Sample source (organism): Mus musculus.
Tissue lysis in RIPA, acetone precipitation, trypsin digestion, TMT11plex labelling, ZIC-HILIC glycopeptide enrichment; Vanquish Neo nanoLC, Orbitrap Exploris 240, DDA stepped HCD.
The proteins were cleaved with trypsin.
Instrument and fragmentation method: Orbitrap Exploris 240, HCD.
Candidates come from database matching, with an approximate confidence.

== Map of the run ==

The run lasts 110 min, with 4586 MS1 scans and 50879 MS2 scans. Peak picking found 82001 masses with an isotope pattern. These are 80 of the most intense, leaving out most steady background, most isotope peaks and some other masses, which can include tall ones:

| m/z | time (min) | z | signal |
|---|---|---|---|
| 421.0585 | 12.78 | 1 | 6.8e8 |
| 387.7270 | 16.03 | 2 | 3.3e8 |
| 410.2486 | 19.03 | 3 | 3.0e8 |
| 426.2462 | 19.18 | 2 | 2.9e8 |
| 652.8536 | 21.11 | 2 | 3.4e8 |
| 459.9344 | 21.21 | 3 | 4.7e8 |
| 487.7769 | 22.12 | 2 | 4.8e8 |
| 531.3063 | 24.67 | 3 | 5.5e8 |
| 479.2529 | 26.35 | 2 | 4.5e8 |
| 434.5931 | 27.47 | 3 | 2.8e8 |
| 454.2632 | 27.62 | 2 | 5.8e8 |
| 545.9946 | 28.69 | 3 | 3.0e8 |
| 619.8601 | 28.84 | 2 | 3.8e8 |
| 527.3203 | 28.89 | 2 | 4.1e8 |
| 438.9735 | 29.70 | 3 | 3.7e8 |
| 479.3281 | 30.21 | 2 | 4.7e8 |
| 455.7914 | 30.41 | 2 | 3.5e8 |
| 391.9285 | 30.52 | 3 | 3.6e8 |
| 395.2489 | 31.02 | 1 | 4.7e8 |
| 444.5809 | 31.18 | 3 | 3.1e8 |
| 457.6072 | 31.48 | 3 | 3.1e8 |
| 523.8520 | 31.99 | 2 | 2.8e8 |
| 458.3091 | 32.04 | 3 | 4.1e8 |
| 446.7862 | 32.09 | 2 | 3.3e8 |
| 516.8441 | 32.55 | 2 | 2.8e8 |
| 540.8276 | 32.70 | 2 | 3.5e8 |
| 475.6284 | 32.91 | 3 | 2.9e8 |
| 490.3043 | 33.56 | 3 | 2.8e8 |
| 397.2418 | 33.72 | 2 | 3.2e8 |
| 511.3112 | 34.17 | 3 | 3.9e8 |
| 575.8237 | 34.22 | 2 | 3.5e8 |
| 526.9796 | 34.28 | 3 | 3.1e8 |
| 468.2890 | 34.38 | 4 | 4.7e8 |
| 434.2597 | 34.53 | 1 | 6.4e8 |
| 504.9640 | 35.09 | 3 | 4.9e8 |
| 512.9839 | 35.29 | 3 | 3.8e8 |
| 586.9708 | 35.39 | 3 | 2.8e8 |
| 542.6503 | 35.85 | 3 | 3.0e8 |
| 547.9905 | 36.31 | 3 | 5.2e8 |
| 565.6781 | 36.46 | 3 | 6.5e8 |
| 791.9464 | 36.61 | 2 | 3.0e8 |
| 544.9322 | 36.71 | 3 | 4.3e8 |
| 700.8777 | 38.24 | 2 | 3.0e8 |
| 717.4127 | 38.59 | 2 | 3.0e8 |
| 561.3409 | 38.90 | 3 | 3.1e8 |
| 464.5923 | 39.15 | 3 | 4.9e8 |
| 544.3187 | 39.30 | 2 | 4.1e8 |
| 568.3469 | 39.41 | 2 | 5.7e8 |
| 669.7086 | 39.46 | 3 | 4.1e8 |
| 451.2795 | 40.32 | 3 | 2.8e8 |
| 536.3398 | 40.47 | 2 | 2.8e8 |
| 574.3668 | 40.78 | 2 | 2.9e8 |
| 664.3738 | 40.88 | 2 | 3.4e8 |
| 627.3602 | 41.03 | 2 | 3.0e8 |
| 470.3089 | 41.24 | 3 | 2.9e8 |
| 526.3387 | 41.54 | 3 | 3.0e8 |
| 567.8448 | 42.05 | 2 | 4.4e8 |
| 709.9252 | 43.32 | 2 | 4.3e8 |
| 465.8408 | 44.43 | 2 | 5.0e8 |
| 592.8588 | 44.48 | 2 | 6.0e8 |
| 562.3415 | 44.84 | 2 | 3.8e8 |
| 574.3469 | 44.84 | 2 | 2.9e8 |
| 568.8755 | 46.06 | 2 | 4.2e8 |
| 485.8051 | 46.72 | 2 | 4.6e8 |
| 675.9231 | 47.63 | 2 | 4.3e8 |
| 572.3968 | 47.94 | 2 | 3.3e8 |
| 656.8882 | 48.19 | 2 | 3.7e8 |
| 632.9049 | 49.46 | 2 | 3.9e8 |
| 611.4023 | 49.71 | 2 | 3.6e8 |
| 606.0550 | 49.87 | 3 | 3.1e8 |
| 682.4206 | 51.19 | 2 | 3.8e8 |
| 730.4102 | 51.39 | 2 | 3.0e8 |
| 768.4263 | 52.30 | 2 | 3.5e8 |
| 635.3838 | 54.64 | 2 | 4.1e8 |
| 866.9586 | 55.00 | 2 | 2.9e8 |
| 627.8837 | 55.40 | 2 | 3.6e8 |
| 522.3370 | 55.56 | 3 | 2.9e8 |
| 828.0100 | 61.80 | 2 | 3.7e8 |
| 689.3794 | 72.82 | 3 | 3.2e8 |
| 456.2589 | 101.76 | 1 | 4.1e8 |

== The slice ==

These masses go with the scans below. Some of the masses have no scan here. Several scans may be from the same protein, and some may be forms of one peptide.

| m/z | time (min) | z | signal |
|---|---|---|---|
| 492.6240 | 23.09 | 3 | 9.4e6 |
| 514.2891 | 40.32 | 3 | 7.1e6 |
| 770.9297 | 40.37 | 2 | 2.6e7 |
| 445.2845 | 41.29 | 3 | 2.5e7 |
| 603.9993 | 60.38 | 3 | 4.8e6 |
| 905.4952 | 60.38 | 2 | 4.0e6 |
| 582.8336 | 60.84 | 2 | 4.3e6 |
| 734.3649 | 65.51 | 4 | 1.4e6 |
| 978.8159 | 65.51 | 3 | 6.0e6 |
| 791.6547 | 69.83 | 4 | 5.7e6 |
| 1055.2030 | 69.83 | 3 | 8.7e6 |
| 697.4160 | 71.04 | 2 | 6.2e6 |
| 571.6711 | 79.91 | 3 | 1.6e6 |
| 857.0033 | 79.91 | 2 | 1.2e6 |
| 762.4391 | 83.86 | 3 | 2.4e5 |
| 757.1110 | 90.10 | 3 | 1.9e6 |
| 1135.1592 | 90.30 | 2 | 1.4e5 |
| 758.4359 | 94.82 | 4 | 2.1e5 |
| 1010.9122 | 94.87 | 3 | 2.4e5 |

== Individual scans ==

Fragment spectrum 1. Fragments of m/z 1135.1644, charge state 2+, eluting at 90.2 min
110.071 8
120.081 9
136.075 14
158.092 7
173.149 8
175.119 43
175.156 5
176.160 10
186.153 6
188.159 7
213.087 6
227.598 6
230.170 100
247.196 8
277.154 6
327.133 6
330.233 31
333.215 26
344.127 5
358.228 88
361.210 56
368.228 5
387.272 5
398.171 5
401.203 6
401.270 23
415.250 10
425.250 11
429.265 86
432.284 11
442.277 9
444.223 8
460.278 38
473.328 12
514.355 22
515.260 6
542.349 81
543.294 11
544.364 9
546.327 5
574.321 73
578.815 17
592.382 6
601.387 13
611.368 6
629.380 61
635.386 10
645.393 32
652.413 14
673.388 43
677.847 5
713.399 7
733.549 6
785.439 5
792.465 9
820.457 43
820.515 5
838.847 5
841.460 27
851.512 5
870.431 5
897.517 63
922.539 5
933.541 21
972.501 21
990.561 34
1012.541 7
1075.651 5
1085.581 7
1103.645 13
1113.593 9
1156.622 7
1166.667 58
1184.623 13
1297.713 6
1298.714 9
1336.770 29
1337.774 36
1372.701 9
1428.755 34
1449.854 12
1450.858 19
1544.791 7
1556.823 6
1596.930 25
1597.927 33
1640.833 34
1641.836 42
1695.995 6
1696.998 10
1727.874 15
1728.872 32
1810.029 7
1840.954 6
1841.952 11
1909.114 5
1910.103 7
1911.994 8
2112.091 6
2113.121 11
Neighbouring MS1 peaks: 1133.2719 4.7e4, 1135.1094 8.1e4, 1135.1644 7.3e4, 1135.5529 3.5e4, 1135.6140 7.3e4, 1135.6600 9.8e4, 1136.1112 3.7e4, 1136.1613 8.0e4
Candidates:
* [+229.1629]-MVNVFLGIPFAQAPLGPLR - 90%
Protein: Carboxylesterase 3A (Ces3a, Q63880)
Labelled peaks: y1 175.12; y4 442.28; y6 652.41; y8 851.51; y9 922.54; y11 1166.67; y13 1336.77; y14 1449.85; y15 1596.93; y16 1696.00; y17 1810.03; y18 1909.11; b1 361.21; b2 460.28; b3 574.32; b4 673.39; b5 820.46; b6 933.54; b7 990.56; b8 1103.65; y1-NH3 158.09; y3-NH3 368.23; y4-NH3 425.25; y6-NH3 635.39; a1 333.22; a2 432.28; a3 546.33; a4 645.39; a5 792.47; a8 1075.65; int. PFAQ 444.22; int. PFAQA 515.26; imm. F 120.08; tag ion 230.17; y13+i 1337.77; y14+i 1450.86; y15+i 1597.93; y16+i 1697.00; y18+i 1910.10
Probably co-isolated: [+229.1629]-QALSPDMLATDLAYYLVR/2 at m/z 1135.11, with y3 387.27; b2 429.27; b3 542.35; b4 629.38; y5 713.40; b6 841.46; y7 897.52; b7 972.50; y8 1012.54; b8 1085.58; y9 1113.59; b9 1156.62; y10 1184.62; y11 1297.71; b11 1372.70; y12 1428.76; b13 1556.82; y14 1640.83; y15 1727.87; y16 1840.95; y17 1911.99

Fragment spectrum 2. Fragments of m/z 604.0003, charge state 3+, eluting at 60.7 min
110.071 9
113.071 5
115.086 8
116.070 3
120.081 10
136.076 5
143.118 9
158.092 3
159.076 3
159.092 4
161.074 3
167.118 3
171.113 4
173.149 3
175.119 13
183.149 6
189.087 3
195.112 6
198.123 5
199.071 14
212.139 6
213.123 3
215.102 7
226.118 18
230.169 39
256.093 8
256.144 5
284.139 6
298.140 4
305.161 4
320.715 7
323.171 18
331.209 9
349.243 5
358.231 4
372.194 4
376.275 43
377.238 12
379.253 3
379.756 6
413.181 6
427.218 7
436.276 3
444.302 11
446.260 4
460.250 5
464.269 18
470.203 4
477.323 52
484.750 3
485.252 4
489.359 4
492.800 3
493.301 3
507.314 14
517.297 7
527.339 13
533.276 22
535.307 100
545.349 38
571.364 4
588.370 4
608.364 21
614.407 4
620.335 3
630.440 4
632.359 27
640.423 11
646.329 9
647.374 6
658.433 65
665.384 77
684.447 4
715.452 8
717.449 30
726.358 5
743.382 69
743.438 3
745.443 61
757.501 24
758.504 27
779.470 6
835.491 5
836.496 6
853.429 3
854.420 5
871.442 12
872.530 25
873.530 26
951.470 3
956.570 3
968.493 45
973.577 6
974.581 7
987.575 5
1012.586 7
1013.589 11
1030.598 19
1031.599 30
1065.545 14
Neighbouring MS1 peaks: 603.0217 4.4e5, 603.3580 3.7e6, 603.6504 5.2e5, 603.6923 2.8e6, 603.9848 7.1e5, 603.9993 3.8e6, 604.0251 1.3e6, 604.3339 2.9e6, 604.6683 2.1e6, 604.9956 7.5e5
Candidates:
* [+229.1629]-FSAPLPPQPWEGVR - 99%
Protein: Carboxylesterase 3A (Ces3a, Q63880) (or a close relative)
Labelled peaks: y1 175.12; y3 331.21; y4 460.25; y5 646.33; y6 743.38; y6^2 372.19; y7 871.44; y8 968.49; y8^2 484.75; y9 1065.55; y9^2 533.28; b1 377.24; b2 464.27; b3 535.31; b4 632.36; b5 745.44; y1-NH3 158.09; y6-NH3 726.36; y7-H2O 853.43; y7-NH3 854.42; y7-H2O^2 427.22; y8-NH3 951.47; b2-H2O 446.26; b3-H2O 517.30; a1 349.24; a2 436.28; a3 507.31; a5 717.45; int. PPQ 323.17; int. PWE 413.18; int. PWEG 470.20; imm. F 120.08; imm. W 159.09; tag ion 230.17; y8^2+i 485.25
Probably co-isolated: [+229.1629]-TLTIVDTGIGMTK[+229.1629]/3 at m/z 603.36, with y1 376.28; b2 444.30; y2 477.32; b3 545.35; y3 608.36; b4 658.43; y4 665.38; b5 757.50; y6 835.49; b6 872.53; b7 973.58; b8 1030.60

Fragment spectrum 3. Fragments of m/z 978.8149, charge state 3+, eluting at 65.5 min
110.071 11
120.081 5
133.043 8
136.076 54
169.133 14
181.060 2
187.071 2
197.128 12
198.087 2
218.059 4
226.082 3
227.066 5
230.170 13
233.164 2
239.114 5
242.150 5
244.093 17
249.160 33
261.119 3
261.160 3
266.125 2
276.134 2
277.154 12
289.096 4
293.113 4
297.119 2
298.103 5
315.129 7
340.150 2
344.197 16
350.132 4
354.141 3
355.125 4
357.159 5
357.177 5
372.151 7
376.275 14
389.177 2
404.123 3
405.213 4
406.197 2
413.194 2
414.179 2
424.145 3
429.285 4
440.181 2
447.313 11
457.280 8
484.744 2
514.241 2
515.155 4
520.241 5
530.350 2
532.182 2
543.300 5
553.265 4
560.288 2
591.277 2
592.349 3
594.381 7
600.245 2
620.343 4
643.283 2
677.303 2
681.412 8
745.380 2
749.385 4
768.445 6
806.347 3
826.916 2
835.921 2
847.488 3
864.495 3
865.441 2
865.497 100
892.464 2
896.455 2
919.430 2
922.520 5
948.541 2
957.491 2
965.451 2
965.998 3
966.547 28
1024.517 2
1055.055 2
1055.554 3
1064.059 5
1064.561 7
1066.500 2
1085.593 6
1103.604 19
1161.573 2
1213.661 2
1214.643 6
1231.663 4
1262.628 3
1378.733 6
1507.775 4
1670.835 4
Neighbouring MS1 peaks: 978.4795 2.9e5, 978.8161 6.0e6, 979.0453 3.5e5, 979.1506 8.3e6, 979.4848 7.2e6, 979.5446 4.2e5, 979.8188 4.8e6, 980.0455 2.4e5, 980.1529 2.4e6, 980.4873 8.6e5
Candidates:
* YLQDAGC[+57.0215]PVFLYEFQHTPSSFAK[+229.1629] - 99%
Protein: Carboxylesterase 3A (Ces3a, Q63880)
Labelled peaks: y1 376.28; y2 447.31; y3 594.38; y4 681.41; y5 768.45; y6 865.50; y7 966.55; y8 1103.60; y9 1231.66; y10 1378.73; y11 1507.78; y12 1670.84; y12^2 835.92; y13^2 892.46; y14^2 966.00; y16^2 1064.06; b2 277.15; b3 405.21; b4 520.24; b5 591.28; y6-H2O 847.49; y7-H2O 948.54; y8-H2O 1085.59; y8-H2O^2 543.30; y9-H2O 1213.66; y9-NH3 1214.64; y11-H2O^2 745.38; y12-H2O^2 826.92; y14-NH3^2 957.49; y16-H2O^2 1055.06; y16-NH3^2 1055.55; a2 249.16; int. PV-CO 169.13; int. DA 187.07; int. PV 197.13; int. GC[+57.0215] 218.06; int. FL-CO 233.16; int. HT 239.11; int. LQ 242.15; int. QD 244.09; int. FL 261.16; int. QH 266.13; int. FQ 276.13; int. AGC[+57.0215] 289.10; int. YE 293.11; int. QDA 315.13; int. PVF 344.20; int. C[+57.0215]PV 357.16; int. LQD 357.18; int. QDAG 372.15; int. DAGC[+57.0215] 404.12; int. LYE 406.20; int. FQH 413.19; int. GC[+57.0215]PV 414.18; int. YEF 440.18; int. PVFL 457.28; int. FQHT 514.24; int. FLYE 553.27; int. PVFLY 620.34; int. PVFLYE 749.39; imm. H 110.07; imm. F 120.08; imm. C(cam) 133.04; imm. Y 136.08; tag ion 230.17; y16^2+i 1064.56

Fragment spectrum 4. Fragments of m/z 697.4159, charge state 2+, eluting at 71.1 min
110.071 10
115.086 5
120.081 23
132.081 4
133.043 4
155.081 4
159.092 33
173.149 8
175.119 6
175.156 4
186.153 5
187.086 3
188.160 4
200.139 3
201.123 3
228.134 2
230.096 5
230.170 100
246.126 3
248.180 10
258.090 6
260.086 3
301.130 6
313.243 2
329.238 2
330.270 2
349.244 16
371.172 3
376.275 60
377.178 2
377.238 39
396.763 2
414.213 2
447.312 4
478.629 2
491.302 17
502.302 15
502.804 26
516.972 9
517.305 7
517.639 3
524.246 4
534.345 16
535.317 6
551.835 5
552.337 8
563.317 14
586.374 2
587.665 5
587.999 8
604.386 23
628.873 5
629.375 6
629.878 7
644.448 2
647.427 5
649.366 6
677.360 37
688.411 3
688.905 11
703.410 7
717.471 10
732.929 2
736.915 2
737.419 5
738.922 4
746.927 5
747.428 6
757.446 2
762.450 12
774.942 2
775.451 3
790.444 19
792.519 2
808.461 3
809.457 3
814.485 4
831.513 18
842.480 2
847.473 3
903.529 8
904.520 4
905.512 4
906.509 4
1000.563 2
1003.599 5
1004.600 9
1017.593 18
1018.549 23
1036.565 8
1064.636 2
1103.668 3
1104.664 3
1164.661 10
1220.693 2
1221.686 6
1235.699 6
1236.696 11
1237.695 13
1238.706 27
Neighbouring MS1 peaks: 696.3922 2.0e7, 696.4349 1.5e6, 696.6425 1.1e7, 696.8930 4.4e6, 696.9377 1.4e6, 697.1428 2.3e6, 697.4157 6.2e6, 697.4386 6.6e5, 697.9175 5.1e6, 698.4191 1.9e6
Candidates:
* [+229.1629]-FWNILDK[+229.1629] - 99%
Protein: Carboxylesterase 3A (Ces3a, Q63880)
Labelled peaks: y1 376.28; y2 491.30; y3 604.39; y4 717.47; y5 831.51; y6 1017.59; b1 377.24; b2 563.32; b3 677.36; b4 790.44; b5 903.53; b6 1018.55; y3-H2O 586.37; y5-NH3 814.49; a1 349.24; a2 535.32; a3 649.37; a4 762.45; precursor-H2O^2 688.41; precursor-NH3^2 688.91; int. NI-CO 200.14; int. NI 228.13; int. WN 301.13; int. WNI 414.21; imm. F 120.08; imm. W 159.09; tag ion 230.17

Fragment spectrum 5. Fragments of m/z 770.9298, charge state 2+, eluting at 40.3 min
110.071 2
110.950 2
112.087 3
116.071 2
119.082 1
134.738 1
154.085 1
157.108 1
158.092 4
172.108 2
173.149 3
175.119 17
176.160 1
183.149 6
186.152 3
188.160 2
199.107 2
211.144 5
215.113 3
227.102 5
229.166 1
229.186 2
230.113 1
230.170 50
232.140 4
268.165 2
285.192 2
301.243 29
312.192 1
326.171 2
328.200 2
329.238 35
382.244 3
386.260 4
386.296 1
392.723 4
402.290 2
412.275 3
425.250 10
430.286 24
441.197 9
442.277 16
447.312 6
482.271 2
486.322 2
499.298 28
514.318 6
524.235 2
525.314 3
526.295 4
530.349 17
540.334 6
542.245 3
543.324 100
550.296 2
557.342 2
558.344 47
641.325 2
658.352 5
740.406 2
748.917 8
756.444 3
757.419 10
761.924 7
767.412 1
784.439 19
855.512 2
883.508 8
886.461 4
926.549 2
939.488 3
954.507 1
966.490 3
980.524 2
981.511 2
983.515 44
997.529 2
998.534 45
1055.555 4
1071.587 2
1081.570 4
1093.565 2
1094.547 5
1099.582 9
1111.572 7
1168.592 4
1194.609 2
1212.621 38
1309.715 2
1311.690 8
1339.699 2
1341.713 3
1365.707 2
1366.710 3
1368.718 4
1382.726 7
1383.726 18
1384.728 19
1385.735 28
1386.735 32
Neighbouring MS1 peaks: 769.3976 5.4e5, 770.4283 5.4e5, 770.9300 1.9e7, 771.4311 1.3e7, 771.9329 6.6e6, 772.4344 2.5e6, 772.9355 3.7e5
Candidates:
* [+229.1629]-VTQPEVDTPLGR - 99%
Protein: Carboxylesterase 3A (Ces3a, Q63880)
Labelled peaks: y1 175.12; y2 232.14; y4 442.28; y5 543.32; y6 658.35; y7 757.42; y8 886.46; y9 983.52; y10 1111.57; y11 1212.62; b1 329.24; b2 430.29; b3 558.34; b5 784.44; b6 883.51; b7 998.53; b8 1099.58; b10 1309.72; y1-H2O 157.11; y1-NH3 158.09; y2-NH3 215.11; y3-NH3 328.20; y4-NH3 425.25; y5-H2O 525.31; y5-NH3 526.30; y6-NH3 641.33; y9-NH3 966.49; y10-H2O 1093.57; y10-NH3 1094.55; y11-H2O 1194.61; b2-H2O 412.28; b3-H2O 540.33; b5-NH3 767.41; b7-H2O 980.52; b7-NH3 981.51; b8-H2O 1081.57; a1 301.24; a2 402.29; a3 530.35; a5 756.44; a6 855.51; a8 1071.59; precursor-H2O^2 761.92; int. PL-CO 183.15; int. TP 199.11; int. PL 211.14; int. PE 227.10; int. TQ 230.11; int. PLG 268.17; int. TPL 312.19; int. PEV 326.17; int. PEVD 441.20; int. PEVDT 542.25; imm. R-NH3 112.09; tag ion 230.17

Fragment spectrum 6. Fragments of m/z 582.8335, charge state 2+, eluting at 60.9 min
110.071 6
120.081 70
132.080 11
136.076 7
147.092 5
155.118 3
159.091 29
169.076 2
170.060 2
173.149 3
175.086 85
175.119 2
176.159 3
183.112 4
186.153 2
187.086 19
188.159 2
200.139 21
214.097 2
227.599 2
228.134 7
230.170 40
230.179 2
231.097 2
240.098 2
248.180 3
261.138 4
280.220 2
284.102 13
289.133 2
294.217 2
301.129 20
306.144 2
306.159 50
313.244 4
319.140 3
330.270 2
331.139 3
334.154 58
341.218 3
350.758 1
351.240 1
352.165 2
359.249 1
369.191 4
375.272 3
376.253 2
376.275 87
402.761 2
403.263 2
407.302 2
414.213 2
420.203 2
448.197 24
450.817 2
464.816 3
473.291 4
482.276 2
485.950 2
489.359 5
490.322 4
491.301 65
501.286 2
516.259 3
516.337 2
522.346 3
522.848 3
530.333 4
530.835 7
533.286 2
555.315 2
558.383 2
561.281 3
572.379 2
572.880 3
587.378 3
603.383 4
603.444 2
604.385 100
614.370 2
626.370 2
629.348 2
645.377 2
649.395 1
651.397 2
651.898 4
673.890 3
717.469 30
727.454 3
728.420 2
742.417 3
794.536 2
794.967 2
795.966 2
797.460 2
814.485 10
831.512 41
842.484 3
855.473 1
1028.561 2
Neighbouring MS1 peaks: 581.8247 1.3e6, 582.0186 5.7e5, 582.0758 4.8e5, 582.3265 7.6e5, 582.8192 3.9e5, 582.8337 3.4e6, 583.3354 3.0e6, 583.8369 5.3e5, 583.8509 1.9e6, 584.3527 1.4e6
Against scan 4, this peptide measures about 229.16 Da lighter. The peaks in common include scan 4's y1, y2, y3, y4 and y5. Moved by the same mass: scan 4's b2 to 334.15, b3 to 448.20, b4 to 561.28.
Candidates:
* FWNILDK[+229.1629] - 95%
Protein: Carboxylesterase 3A (Ces3a, Q63880)
Labelled peaks: y1 376.28; y2 491.30; y3 604.39; y4 717.47; y5 831.51; b2 334.15; b3 448.20; b4 561.28; y1-NH3 359.25; y2-H2O 473.29; y5-NH3 814.49; a2 306.16; a3 420.20; a4 533.29; int. NI-CO 200.14; int. NI 228.13; int. WN 301.13; int. NIL 341.22; int. WNI 414.21; imm. F 120.08; imm. W 159.09; tag ion 230.17

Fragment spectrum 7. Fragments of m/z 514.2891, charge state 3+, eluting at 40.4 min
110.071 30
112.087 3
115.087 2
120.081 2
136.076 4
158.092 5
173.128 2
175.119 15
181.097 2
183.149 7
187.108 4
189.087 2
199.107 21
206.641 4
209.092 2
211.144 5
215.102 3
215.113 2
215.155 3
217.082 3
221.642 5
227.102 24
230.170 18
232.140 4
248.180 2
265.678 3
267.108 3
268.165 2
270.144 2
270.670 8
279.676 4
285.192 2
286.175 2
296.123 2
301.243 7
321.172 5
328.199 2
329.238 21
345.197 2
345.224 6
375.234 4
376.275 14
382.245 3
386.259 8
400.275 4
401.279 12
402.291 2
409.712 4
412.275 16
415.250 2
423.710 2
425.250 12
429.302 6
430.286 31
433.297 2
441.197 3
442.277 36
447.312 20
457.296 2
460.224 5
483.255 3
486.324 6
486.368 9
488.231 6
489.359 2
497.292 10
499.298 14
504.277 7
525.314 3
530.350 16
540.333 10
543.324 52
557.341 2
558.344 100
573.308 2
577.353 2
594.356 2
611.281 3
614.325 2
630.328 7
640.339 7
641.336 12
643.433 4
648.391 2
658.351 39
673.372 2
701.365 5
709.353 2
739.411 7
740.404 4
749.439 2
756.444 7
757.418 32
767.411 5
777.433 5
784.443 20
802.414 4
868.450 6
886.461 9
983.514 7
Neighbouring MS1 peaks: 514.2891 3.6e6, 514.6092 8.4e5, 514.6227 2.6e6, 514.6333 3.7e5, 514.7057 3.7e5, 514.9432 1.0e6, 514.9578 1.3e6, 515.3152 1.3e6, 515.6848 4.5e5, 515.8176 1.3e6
The same neutral mass as scan 5, at another charge and at about the same time. Shared peaks include that scan's y1, y2, y4, y5, y6, y7, y8 and y9.
Candidates:
* [+229.1629]-VTQPEVDTPLGR - 99%
Protein: Carboxylesterase 3A (Ces3a, Q63880)
Labelled peaks: y1 175.12; y2 232.14; y3 345.22; y4 442.28; y4^2 221.64; y5 543.32; y6 658.35; y7 757.42; y8 886.46; y9 983.51; b1 329.24; b2 430.29; b3 558.34; b5 784.44; y1-NH3 158.09; y2-NH3 215.11; y3-NH3 328.20; y4-NH3 425.25; y5-H2O 525.31; y6-H2O 640.34; y7-H2O 739.41; y8-H2O 868.45; y9-H2O^2 483.26; b2-H2O 412.28; b3-H2O 540.33; b5-NH3 767.41; a1 301.24; a2 402.29; a3 530.35; a5 756.44; int. TP-H2O 181.10; int. PL-CO 183.15; int. VD-CO 187.11; int. DT-CO 189.09; int. TP 199.11; int. PE-H2O 209.09; int. PL 211.14; int. VD 215.10; int. DT 217.08; int. PE 227.10; int. PLG 268.17; int. PEVD 441.20; imm. R-NH3 112.09; tag ion 230.17

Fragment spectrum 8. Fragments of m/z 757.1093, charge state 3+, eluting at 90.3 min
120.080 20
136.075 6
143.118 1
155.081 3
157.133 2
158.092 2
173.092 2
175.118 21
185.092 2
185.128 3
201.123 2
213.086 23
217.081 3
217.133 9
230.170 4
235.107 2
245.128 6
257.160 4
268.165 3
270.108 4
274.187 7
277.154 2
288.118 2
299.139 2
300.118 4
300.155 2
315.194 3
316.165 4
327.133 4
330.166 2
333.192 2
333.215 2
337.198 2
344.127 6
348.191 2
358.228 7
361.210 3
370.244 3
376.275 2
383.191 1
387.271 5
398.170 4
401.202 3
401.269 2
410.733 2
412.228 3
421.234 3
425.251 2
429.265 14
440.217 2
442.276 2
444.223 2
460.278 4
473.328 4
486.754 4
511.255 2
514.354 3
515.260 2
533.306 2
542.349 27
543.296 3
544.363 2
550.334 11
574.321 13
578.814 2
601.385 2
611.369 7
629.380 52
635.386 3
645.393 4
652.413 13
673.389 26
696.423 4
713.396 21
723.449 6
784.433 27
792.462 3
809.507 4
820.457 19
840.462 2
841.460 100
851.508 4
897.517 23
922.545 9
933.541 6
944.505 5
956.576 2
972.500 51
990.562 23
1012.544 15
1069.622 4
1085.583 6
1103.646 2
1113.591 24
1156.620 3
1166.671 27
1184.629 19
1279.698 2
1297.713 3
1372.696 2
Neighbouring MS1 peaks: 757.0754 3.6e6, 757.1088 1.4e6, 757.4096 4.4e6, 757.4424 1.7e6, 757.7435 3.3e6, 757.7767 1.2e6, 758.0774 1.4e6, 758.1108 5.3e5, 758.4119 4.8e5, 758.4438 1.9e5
The same neutral mass as scan 1, at another charge and at about the same time. The peaks in common include scan 1's b7, b8, y1, y4, y6, y8, y9 and y11.
Candidates:
* [+229.1629]-MVNVFLGIPFAQAPLGPLR - 99%
Protein: Carboxylesterase 3A (Ces3a, Q63880)
Labelled peaks: y1 175.12; y4 442.28; y6 652.41; y7 723.45; y8 851.51; y9 922.55; y10 1069.62; y11 1166.67; b1 361.21; b2 460.28; b3 574.32; b4 673.39; b5 820.46; b6 933.54; b7 990.56; b8 1103.65; y1-NH3 158.09; y4-NH3 425.25; y6-NH3 635.39; a1 333.22; a4 645.39; a5 792.46; int. GIP 268.17; int. PFA 316.17; int. PFAQ 444.22; int. PFAQA 515.26; imm. F 120.08; tag ion 230.17
Probably co-isolated: [+229.1629]-QALSPDMLATDLAYYLVR/3 at m/z 757.07, with y2 274.19; y3 387.27; b2 429.27; b3 542.35; y4 550.33; b4 629.38; y5 713.40; y6 784.43; b6 841.46; y7 897.52; b7 972.50; y8 1012.54; b8 1085.58; y9 1113.59; b9 1156.62; y10 1184.63; y11 1297.71; b11 1372.70

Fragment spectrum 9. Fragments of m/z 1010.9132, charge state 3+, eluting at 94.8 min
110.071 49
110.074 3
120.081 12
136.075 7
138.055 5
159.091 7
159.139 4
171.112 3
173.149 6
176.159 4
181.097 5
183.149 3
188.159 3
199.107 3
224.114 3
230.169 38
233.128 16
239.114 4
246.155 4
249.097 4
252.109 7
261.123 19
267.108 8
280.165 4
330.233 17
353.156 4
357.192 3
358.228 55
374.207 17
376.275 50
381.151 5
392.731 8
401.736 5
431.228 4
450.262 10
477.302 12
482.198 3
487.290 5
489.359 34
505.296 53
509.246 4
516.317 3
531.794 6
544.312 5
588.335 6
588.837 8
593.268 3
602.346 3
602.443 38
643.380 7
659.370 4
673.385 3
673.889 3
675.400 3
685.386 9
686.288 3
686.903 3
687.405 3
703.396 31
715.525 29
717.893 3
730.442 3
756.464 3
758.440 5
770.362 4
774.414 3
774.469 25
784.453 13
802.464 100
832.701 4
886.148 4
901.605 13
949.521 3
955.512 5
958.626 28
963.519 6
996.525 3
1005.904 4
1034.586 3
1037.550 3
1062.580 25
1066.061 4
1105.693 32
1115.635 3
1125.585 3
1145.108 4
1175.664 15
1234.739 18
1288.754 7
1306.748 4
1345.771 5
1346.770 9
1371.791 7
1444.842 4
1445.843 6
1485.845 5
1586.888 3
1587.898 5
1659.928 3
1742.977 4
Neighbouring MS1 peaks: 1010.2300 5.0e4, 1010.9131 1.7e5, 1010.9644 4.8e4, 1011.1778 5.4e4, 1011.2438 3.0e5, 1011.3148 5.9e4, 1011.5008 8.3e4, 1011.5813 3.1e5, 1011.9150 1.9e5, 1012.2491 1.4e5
Candidates:
* [+229.1629]-QFPTVPYLLGVTNHEFGWLLLK[+229.1629] - 99%
Protein: Carboxylesterase 3A (Ces3a, Q63880) (or a close relative)
Labelled peaks: y1 376.28; y2 489.36; y3 602.44; y4 715.53; y5 901.61; y6 958.63; y7 1105.69; y8 1234.74; y9 1371.79; y10 1485.85; y11 1586.89; y13 1742.98; b1 358.23; b2 505.30; b3 602.35; b4 703.40; b5 802.46; b7 1062.58; b8 1175.66; b9 1288.75; b10 1345.77; b11 1444.84; b13 1659.93; b15^2 963.52; b2-H2O 487.29; b4-H2O 685.39; b5-H2O 784.45; a1 330.23; a2 477.30; a4 675.40; a5 774.47; a7 1034.59; int. LG 171.11; int. PT-H2O 181.10; int. PT 199.11; int. NH-CO 224.11; int. PY-CO 233.13; int. HE-CO 239.11; int. HE-H2O 249.10; int. NH 252.11; int. PY 261.12; int. HE 267.11; int. TNH 353.16; int. GWL 357.19; int. PYL 374.21; int. NHE 381.15; int. TNHE 482.20; int. PYLLG 544.31; int. PYLLGV 643.38; imm. H 110.07; imm. F 120.08; imm. Y 136.08; imm. W 159.09; tag ion 230.17; b11+i 1445.84; y11+i 1587.90

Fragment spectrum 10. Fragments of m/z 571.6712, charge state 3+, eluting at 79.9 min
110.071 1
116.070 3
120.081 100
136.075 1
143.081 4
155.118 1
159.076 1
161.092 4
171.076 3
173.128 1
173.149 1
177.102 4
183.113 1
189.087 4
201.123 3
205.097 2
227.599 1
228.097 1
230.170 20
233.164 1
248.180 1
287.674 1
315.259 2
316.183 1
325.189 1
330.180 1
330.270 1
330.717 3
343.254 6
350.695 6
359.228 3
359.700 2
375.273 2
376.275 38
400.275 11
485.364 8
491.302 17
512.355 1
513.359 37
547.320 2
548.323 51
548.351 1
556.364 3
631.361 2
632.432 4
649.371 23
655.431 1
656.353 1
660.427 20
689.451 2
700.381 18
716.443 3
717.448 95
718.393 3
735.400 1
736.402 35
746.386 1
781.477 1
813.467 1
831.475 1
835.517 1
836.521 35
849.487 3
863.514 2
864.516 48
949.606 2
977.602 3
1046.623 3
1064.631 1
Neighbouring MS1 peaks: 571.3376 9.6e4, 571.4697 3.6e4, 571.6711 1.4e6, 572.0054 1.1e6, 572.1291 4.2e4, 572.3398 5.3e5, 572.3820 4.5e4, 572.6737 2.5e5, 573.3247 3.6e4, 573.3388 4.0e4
Candidates:
* [+229.1629]-LGIFGFLSTGDK[+229.1629] - 99%
Protein: Carboxylesterase 3A (Ces3a, Q63880) (or a close relative)
Labelled peaks: y1 376.28; y2 491.30; y3 548.32; y4 649.37; y4^2 325.19; y5 736.40; y6 849.49; b1 343.25; b2 400.28; b3 513.36; b4 660.43; b5 717.45; b6 864.52; b7 977.60; b8 1064.63; y4-H2O 631.36; y4-H2O^2 316.18; y5-H2O 718.39; y5-H2O^2 359.70; y6-H2O 831.48; b8-H2O 1046.62; a1 315.26; a3 485.36; a4 632.43; a5 689.45; a6 836.52; a7 949.61; int. TG 159.08; int. ST-CO 161.09; int. ST-H2O 171.08; int. LS-CO 173.13; int. FG-CO 177.10; int. LS-H2O 183.11; int. ST 189.09; int. LS 201.12; int. FG 205.10; imm. F 120.08; tag ion 230.17

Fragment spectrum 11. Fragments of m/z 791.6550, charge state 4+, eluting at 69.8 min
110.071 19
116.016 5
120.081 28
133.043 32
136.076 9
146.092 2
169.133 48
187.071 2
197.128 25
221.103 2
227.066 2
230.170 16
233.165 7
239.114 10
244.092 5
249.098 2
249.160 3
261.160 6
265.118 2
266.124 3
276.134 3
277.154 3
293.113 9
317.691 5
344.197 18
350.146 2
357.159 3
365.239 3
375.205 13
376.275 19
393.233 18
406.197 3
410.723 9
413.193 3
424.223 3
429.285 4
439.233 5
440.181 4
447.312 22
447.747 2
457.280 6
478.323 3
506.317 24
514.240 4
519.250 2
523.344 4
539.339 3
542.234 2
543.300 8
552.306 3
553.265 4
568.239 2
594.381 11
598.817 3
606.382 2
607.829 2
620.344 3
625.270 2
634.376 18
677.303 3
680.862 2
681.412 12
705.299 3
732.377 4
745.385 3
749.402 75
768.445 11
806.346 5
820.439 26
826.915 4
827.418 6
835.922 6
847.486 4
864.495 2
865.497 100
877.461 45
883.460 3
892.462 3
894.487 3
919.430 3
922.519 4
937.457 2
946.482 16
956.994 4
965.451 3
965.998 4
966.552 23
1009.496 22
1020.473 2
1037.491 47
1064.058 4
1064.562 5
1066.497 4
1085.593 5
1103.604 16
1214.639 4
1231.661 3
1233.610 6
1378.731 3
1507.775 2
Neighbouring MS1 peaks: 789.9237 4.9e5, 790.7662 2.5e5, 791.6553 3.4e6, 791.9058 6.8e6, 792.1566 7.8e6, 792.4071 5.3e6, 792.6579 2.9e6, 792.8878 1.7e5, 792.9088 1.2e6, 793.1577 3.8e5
Relative to scan 3, this peptide measures about 229.17 Da heavier. Recurring here: that scan's y8, y9, y10, y11, y12^2, y13^2, y14^2 and y16^2. Shifted by that mass: scan 3's b2 to 506.32, b3 to 634.38, b4 to 749.40, b5 to 820.44.
Candidates:
* [+229.1629]-YLQDAGC[+57.0215]PVFLYEFQHTPSSFAK[+229.1629] - 99%
Protein: Carboxylesterase 3A (Ces3a, Q63880)
Labelled peaks: y1 376.28; y2 447.31; y3 594.38; y4 681.41; y5 768.45; y6 865.50; y7 966.55; y8 1103.60; y8^2 552.31; y9 1231.66; y10 1378.73; y11 1507.78; y12^2 835.92; y13^2 892.46; y14^2 966.00; y16^2 1064.06; b1 393.23; b2 506.32; b3 634.38; b4 749.40; b5 820.44; b6 877.46; b7 1037.49; b9 1233.61; y6-H2O 847.49; y8-H2O 1085.59; y8-H2O^2 543.30; y9-NH3 1214.64; y10-H2O^2 680.86; y11-H2O^2 745.39; y12-H2O^2 826.92; y13-H2O^2 883.46; y14-H2O^2 956.99; b4-NH3 732.38; b7-NH3 1020.47; a1 365.24; a2 478.32; a3 606.38; a7 1009.50; int. PV-CO 169.13; int. DA 187.07; int. PV 197.13; int. HT-H2O 221.10; int. FL-CO 233.17; int. HT 239.11; int. QD 244.09; int. LY-CO 249.16; int. FL 261.16; int. YE-CO 265.12; int. QH 266.12; int. FQ 276.13; int. LY 277.15; int. YE 293.11; int. PVF 344.20; int. C[+57.0215]PV 357.16; int. LYE 406.20; int. FQH 413.19; int. FLY 424.22; int. YEF 440.18; int. PVFL 457.28; int. FQHT 514.24; int. EFQH 542.23; int. FLYE 553.27; int. YEFQ 568.24; int. PVFLY 620.34; imm. H 110.07; imm. F 120.08; imm. C(cam) 133.04; imm. Y 136.08; tag ion 230.17; y12-H2O^2+i 827.42; y16^2+i 1064.56

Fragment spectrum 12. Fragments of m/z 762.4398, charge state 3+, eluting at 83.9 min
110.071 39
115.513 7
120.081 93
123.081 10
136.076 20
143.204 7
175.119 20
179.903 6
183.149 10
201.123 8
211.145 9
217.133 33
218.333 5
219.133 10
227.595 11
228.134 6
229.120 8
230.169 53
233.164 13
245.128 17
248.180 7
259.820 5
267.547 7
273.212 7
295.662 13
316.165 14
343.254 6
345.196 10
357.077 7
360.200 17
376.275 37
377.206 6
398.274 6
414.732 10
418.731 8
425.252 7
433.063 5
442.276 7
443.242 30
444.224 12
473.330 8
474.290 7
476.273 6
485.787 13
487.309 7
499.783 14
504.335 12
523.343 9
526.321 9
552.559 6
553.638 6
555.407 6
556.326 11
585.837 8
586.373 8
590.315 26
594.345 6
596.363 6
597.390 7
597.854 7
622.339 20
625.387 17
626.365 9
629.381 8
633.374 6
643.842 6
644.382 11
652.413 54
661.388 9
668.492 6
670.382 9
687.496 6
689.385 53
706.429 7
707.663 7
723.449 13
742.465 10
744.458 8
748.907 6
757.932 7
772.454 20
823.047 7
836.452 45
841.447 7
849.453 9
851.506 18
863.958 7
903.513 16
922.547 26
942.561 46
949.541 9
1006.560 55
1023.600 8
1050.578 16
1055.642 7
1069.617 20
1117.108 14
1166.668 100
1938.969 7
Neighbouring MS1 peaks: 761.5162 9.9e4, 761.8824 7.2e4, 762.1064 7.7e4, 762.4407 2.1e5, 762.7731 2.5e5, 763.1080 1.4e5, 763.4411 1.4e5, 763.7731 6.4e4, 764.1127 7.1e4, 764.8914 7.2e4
Against scan 1, the neutral mass is about 15.98 Da heavier. The peaks in common include that scan's y1, y4, y6, y8, y9 and y11. Shifted by that mass: that scan's b2 to 476.27, b3 to 590.32, b4 to 689.39, b5 to 836.45, b6 to 949.54.
Candidates:
* [+229.1629]-M[+15.9949]VNVFLGIPFAQAPLGPLR - 99%
Protein: Carboxylesterase 3A (Ces3a, Q63880)
Labelled peaks: y1 175.12; y4 442.28; y6 652.41; y7 723.45; y8 851.51; y9 922.55; y10 1069.62; y11 1166.67; b1 377.21; b2 476.27; b3 590.32; b4 689.39; b5 836.45; b6 949.54; b7 1006.56; y4-NH3 425.25; y7-NH3 706.43; b3-CH4SO 526.32; b4-CH4SO 625.39; b5-CH4SO 772.45; b7-CH4SO 942.56; b8-CH4SO 1055.64; a4 661.39; int. PFA 316.17; int. PFAQ 444.22; imm. F 120.08; tag ion 230.17

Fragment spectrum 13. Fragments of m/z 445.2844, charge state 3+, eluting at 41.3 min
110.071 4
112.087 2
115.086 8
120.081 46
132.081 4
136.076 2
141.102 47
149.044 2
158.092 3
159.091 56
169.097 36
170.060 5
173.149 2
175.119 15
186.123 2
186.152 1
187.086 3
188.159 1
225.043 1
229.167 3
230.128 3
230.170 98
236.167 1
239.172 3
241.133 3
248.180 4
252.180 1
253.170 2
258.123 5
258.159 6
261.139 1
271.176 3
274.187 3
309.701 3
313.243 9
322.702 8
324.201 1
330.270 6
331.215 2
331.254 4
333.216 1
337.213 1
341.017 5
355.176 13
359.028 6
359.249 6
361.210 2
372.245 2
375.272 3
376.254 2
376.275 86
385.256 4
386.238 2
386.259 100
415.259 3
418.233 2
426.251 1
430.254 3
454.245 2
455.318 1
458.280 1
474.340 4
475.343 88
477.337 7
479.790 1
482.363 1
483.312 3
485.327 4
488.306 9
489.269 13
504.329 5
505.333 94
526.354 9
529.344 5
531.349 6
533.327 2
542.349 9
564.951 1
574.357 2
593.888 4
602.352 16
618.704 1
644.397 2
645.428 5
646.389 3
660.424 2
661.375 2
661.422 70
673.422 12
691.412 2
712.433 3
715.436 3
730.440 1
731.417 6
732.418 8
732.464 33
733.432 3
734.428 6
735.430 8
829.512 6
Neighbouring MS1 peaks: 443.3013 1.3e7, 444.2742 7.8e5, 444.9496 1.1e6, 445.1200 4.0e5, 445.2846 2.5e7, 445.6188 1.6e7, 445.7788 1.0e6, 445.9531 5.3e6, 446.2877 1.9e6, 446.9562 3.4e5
Candidates:
* FK[+229.1629]PAWVK[+229.1629] - 99%
Protein: Carboxylesterase 3A (Ces3a, Q63880) (or a close relative)
Labelled peaks: y1 376.28; y2 475.34; y3 661.42; y3^2 331.22; y4 732.46; y5 829.51; y5^2 415.26; y6^2 593.89; b2 505.33; b2^2 253.17; b4 673.42; b4^2 337.21; b5^2 430.25; b6^2 479.79; y1-NH3 359.25; y3-NH3 644.40; y3-NH3^2 322.70; y4-NH3 715.44; b2-NH3 488.31; a2 477.34; a4 645.43; int. PA-CO 141.10; int. PA 169.10; int. AW-CO 230.13; int. AW 258.12; int. PAW 355.18; int. PAWV 454.25; int. K[+229.1629]P 455.32; int. K[+229.1629]PA 526.35; int. K[+229.1629]PAW 712.43; imm. F 120.08; imm. W 159.09; tag ion 230.17

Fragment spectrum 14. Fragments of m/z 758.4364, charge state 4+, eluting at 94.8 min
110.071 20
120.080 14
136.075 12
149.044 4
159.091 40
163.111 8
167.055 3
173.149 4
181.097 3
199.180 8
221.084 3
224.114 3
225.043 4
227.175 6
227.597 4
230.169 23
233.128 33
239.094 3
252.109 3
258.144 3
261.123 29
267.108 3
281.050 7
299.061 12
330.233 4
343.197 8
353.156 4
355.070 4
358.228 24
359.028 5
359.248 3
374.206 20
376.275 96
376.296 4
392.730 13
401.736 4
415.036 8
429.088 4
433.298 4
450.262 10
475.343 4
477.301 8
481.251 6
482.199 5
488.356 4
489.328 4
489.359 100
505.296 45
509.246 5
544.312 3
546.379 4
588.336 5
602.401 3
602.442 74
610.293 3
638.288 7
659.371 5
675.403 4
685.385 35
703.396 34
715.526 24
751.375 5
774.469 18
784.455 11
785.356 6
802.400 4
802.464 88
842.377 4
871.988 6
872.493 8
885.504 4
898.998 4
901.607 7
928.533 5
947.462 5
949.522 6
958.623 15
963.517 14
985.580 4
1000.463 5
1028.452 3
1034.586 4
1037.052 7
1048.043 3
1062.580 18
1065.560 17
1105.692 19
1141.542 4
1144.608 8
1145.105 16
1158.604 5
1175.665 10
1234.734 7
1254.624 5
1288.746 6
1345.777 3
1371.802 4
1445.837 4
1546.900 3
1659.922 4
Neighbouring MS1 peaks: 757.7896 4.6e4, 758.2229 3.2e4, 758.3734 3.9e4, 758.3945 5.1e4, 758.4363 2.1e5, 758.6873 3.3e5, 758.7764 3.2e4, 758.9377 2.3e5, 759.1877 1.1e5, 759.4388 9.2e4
The same neutral mass as scan 9, at another charge and at about the same time. Recurring here: that scan's y2, y3, y4, y5, y6, y7, y8 and y9.
Candidates:
* [+229.1629]-QFPTVPYLLGVTNHEFGWLLLK[+229.1629] - 99%
Protein: Carboxylesterase 3A (Ces3a, Q63880) (or a close relative)
Labelled peaks: y1 376.28; y2 489.36; y3 602.44; y4 715.53; y5 901.61; y6 958.62; y7 1105.69; y8 1234.73; y9 1371.80; y13^2 871.99; y14^2 928.53; b1 358.23; b2 505.30; b4 703.40; b5 802.46; b7 1062.58; b8 1175.67; b9 1288.75; b10 1345.78; b13 1659.92; b14^2 899.00; b15^2 963.52; b16^2 1037.05; b17^2 1065.56; b18^2 1158.60; y1-NH3 359.25; b4-H2O 685.39; b5-H2O 784.46; a1 330.23; a2 477.30; a4 675.40; a5 774.47; a7 1034.59; int. LL-CO 199.18; int. NH-CO 224.11; int. LL 227.18; int. PY-CO 233.13; int. NH 252.11; int. GVT 258.14; int. PY 261.12; int. HE 267.11; int. TNH 353.16; int. PYL 374.21; int. TNHE 482.20; int. PYLLG 544.31; imm. H 110.07; imm. F 120.08; imm. Y 136.08; imm. W 159.09; tag ion 230.17; y13^2+i 872.49

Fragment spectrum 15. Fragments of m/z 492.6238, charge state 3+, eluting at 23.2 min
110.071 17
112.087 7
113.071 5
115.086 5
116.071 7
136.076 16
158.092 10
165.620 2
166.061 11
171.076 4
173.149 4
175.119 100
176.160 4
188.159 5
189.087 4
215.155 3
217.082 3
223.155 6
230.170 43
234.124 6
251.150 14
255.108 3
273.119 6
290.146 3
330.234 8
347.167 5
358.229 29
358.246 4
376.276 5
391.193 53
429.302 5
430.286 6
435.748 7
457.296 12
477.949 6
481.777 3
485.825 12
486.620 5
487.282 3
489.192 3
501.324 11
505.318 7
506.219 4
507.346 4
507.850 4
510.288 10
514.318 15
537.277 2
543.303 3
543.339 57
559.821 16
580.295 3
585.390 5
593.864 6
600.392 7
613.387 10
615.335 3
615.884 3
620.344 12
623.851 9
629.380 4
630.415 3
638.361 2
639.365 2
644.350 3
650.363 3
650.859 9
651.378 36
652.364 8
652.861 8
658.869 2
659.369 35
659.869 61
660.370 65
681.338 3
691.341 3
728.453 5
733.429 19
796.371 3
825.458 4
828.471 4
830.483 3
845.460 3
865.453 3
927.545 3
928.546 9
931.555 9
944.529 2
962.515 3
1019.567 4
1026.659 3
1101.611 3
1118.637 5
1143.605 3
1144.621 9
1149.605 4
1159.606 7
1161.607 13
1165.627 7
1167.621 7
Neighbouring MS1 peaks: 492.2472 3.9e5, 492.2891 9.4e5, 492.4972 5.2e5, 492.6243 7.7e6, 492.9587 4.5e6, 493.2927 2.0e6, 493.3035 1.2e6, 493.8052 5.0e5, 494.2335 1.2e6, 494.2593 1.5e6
Candidates:
* [+229.1629]-QVGVK[+229.1629]DTDR - 99%
Protein: Carboxylesterase 3A (Ces3a, Q63880) (or a close relative)
Labelled peaks: y1 175.12; y2 290.15; y3 391.19; y4 506.22; y6^2 481.78; y7 1019.57; y7^2 510.29; y8 1118.64; y8^2 559.82; b1 358.23; b2 457.30; b3 514.32; b4 613.39; b5^2 485.83; b6^2 543.34; b7^2 593.86; b8^2 651.38; y1-NH3 158.09; y2-NH3 273.12; y4-NH3 489.19; y5-H2O 845.46; y6-H2O 944.53; y8-NH3 1101.61; a1 330.23; a2 429.30; a4 585.39; precursor-H2O^3 486.62; int. DT-CO 189.09; int. DT 217.08; int. GVK[+229.1629]D 629.38; imm. R-NH3 112.09; tag ion 230.17

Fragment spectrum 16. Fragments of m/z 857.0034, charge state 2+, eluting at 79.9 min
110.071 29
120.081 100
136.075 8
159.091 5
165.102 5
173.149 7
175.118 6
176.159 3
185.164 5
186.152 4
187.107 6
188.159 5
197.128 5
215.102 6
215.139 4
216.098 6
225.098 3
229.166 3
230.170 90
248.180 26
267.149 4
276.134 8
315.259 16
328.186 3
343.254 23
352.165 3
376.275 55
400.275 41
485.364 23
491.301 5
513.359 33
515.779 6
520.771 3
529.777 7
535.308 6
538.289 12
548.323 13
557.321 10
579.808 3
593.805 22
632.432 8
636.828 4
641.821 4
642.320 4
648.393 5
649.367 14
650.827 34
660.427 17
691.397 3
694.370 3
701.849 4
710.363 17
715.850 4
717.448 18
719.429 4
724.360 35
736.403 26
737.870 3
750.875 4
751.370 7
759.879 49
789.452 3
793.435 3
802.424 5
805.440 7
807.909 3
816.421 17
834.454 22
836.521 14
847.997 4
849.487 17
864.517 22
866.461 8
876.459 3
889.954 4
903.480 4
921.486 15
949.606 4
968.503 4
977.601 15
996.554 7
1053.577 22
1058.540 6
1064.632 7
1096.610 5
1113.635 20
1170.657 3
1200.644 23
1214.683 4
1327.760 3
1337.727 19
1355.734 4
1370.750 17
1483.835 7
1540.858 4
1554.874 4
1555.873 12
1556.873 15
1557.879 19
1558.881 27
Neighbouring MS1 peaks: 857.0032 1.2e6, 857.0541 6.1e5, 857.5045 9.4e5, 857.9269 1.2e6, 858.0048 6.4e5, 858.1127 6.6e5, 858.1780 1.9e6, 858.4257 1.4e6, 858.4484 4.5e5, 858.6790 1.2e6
The same neutral mass as scan 10, in a different charge state and at about the same time. Recurring here: that scan's b7, b8, y1, y2, y3, y4, y5 and y6.
Candidates:
* [+229.1629]-LGIFGFLSTGDK[+229.1629] - 99%
Protein: Carboxylesterase 3A (Ces3a, Q63880) (or a close relative)
Labelled peaks: y1 376.28; y2 491.30; y3 548.32; y4 649.37; y5 736.40; y6 849.49; y7 996.55; y8 1053.58; y9 1200.64; y11 1370.75; b1 343.25; b2 400.28; b3 513.36; b4 660.43; b5 717.45; b6 864.52; b7 977.60; b8 1064.63; b11 1337.73; a1 315.26; a3 485.36; a4 632.43; a6 836.52; a7 949.61; precursor-H2O^2 848.00; int. FGF 352.17; imm. F 120.08; tag ion 230.17

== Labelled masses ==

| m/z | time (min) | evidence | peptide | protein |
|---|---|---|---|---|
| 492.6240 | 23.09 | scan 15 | [+229.1629]-QVGVK[+229.1629]DTDR | Ces3a (or a close relative) |
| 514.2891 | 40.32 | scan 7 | [+229.1629]-VTQPEVDTPLGR | Ces3a |
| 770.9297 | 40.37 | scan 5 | [+229.1629]-VTQPEVDTPLGR | Ces3a |
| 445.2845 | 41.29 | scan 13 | FK[+229.1629]PAWVK[+229.1629] | Ces3a (or a close relative) |
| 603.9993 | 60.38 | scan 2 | [+229.1629]-FSAPLPPQPWEGVR | Ces3a (or a close relative) |
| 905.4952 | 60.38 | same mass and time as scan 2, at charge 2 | [+229.1629]-FSAPLPPQPWEGVR | Ces3a (or a close relative) |
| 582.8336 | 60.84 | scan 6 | FWNILDK[+229.1629] | Ces3a |
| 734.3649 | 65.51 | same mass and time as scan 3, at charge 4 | YLQDAGC[+57.0215]PVFLYEFQHTPSSFAK[+229.1629] | Ces3a |
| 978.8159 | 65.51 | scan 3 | YLQDAGC[+57.0215]PVFLYEFQHTPSSFAK[+229.1629] | Ces3a |
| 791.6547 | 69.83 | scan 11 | [+229.1629]-YLQDAGC[+57.0215]PVFLYEFQHTPSSFAK[+229.1629] | Ces3a |
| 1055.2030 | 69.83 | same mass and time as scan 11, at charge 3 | [+229.1629]-YLQDAGC[+57.0215]PVFLYEFQHTPSSFAK[+229.1629] | Ces3a |
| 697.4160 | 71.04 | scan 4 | [+229.1629]-FWNILDK[+229.1629] | Ces3a |
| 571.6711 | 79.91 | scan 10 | [+229.1629]-LGIFGFLSTGDK[+229.1629] | Ces3a (or a close relative) |
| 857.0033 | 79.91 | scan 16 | [+229.1629]-LGIFGFLSTGDK[+229.1629] | Ces3a (or a close relative) |
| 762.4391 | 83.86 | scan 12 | [+229.1629]-M[+15.9949]VNVFLGIPFAQAPLGPLR | Ces3a |
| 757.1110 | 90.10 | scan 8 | [+229.1629]-MVNVFLGIPFAQAPLGPLR | Ces3a |
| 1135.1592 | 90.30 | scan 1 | [+229.1629]-MVNVFLGIPFAQAPLGPLR | Ces3a |
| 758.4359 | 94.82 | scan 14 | [+229.1629]-QFPTVPYLLGVTNHEFGWLLLK[+229.1629] | Ces3a (or a close relative) |
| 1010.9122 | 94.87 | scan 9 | [+229.1629]-QFPTVPYLLGVTNHEFGWLLLK[+229.1629] | Ces3a (or a close relative) |

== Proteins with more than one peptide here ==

- Scans 1, 2, 3, 4, 5, 6, 7, 8, 9, 10, 11, 12, 13, 14, 15 and 16: 9 peptides of Carboxylesterase 3A (Ces3a, Q63880). These scans cover residues 34-45, 50-91, 183-194, 333-361 and 428-457 of its 571 residues. 5 of the peptides could also come from a close relative.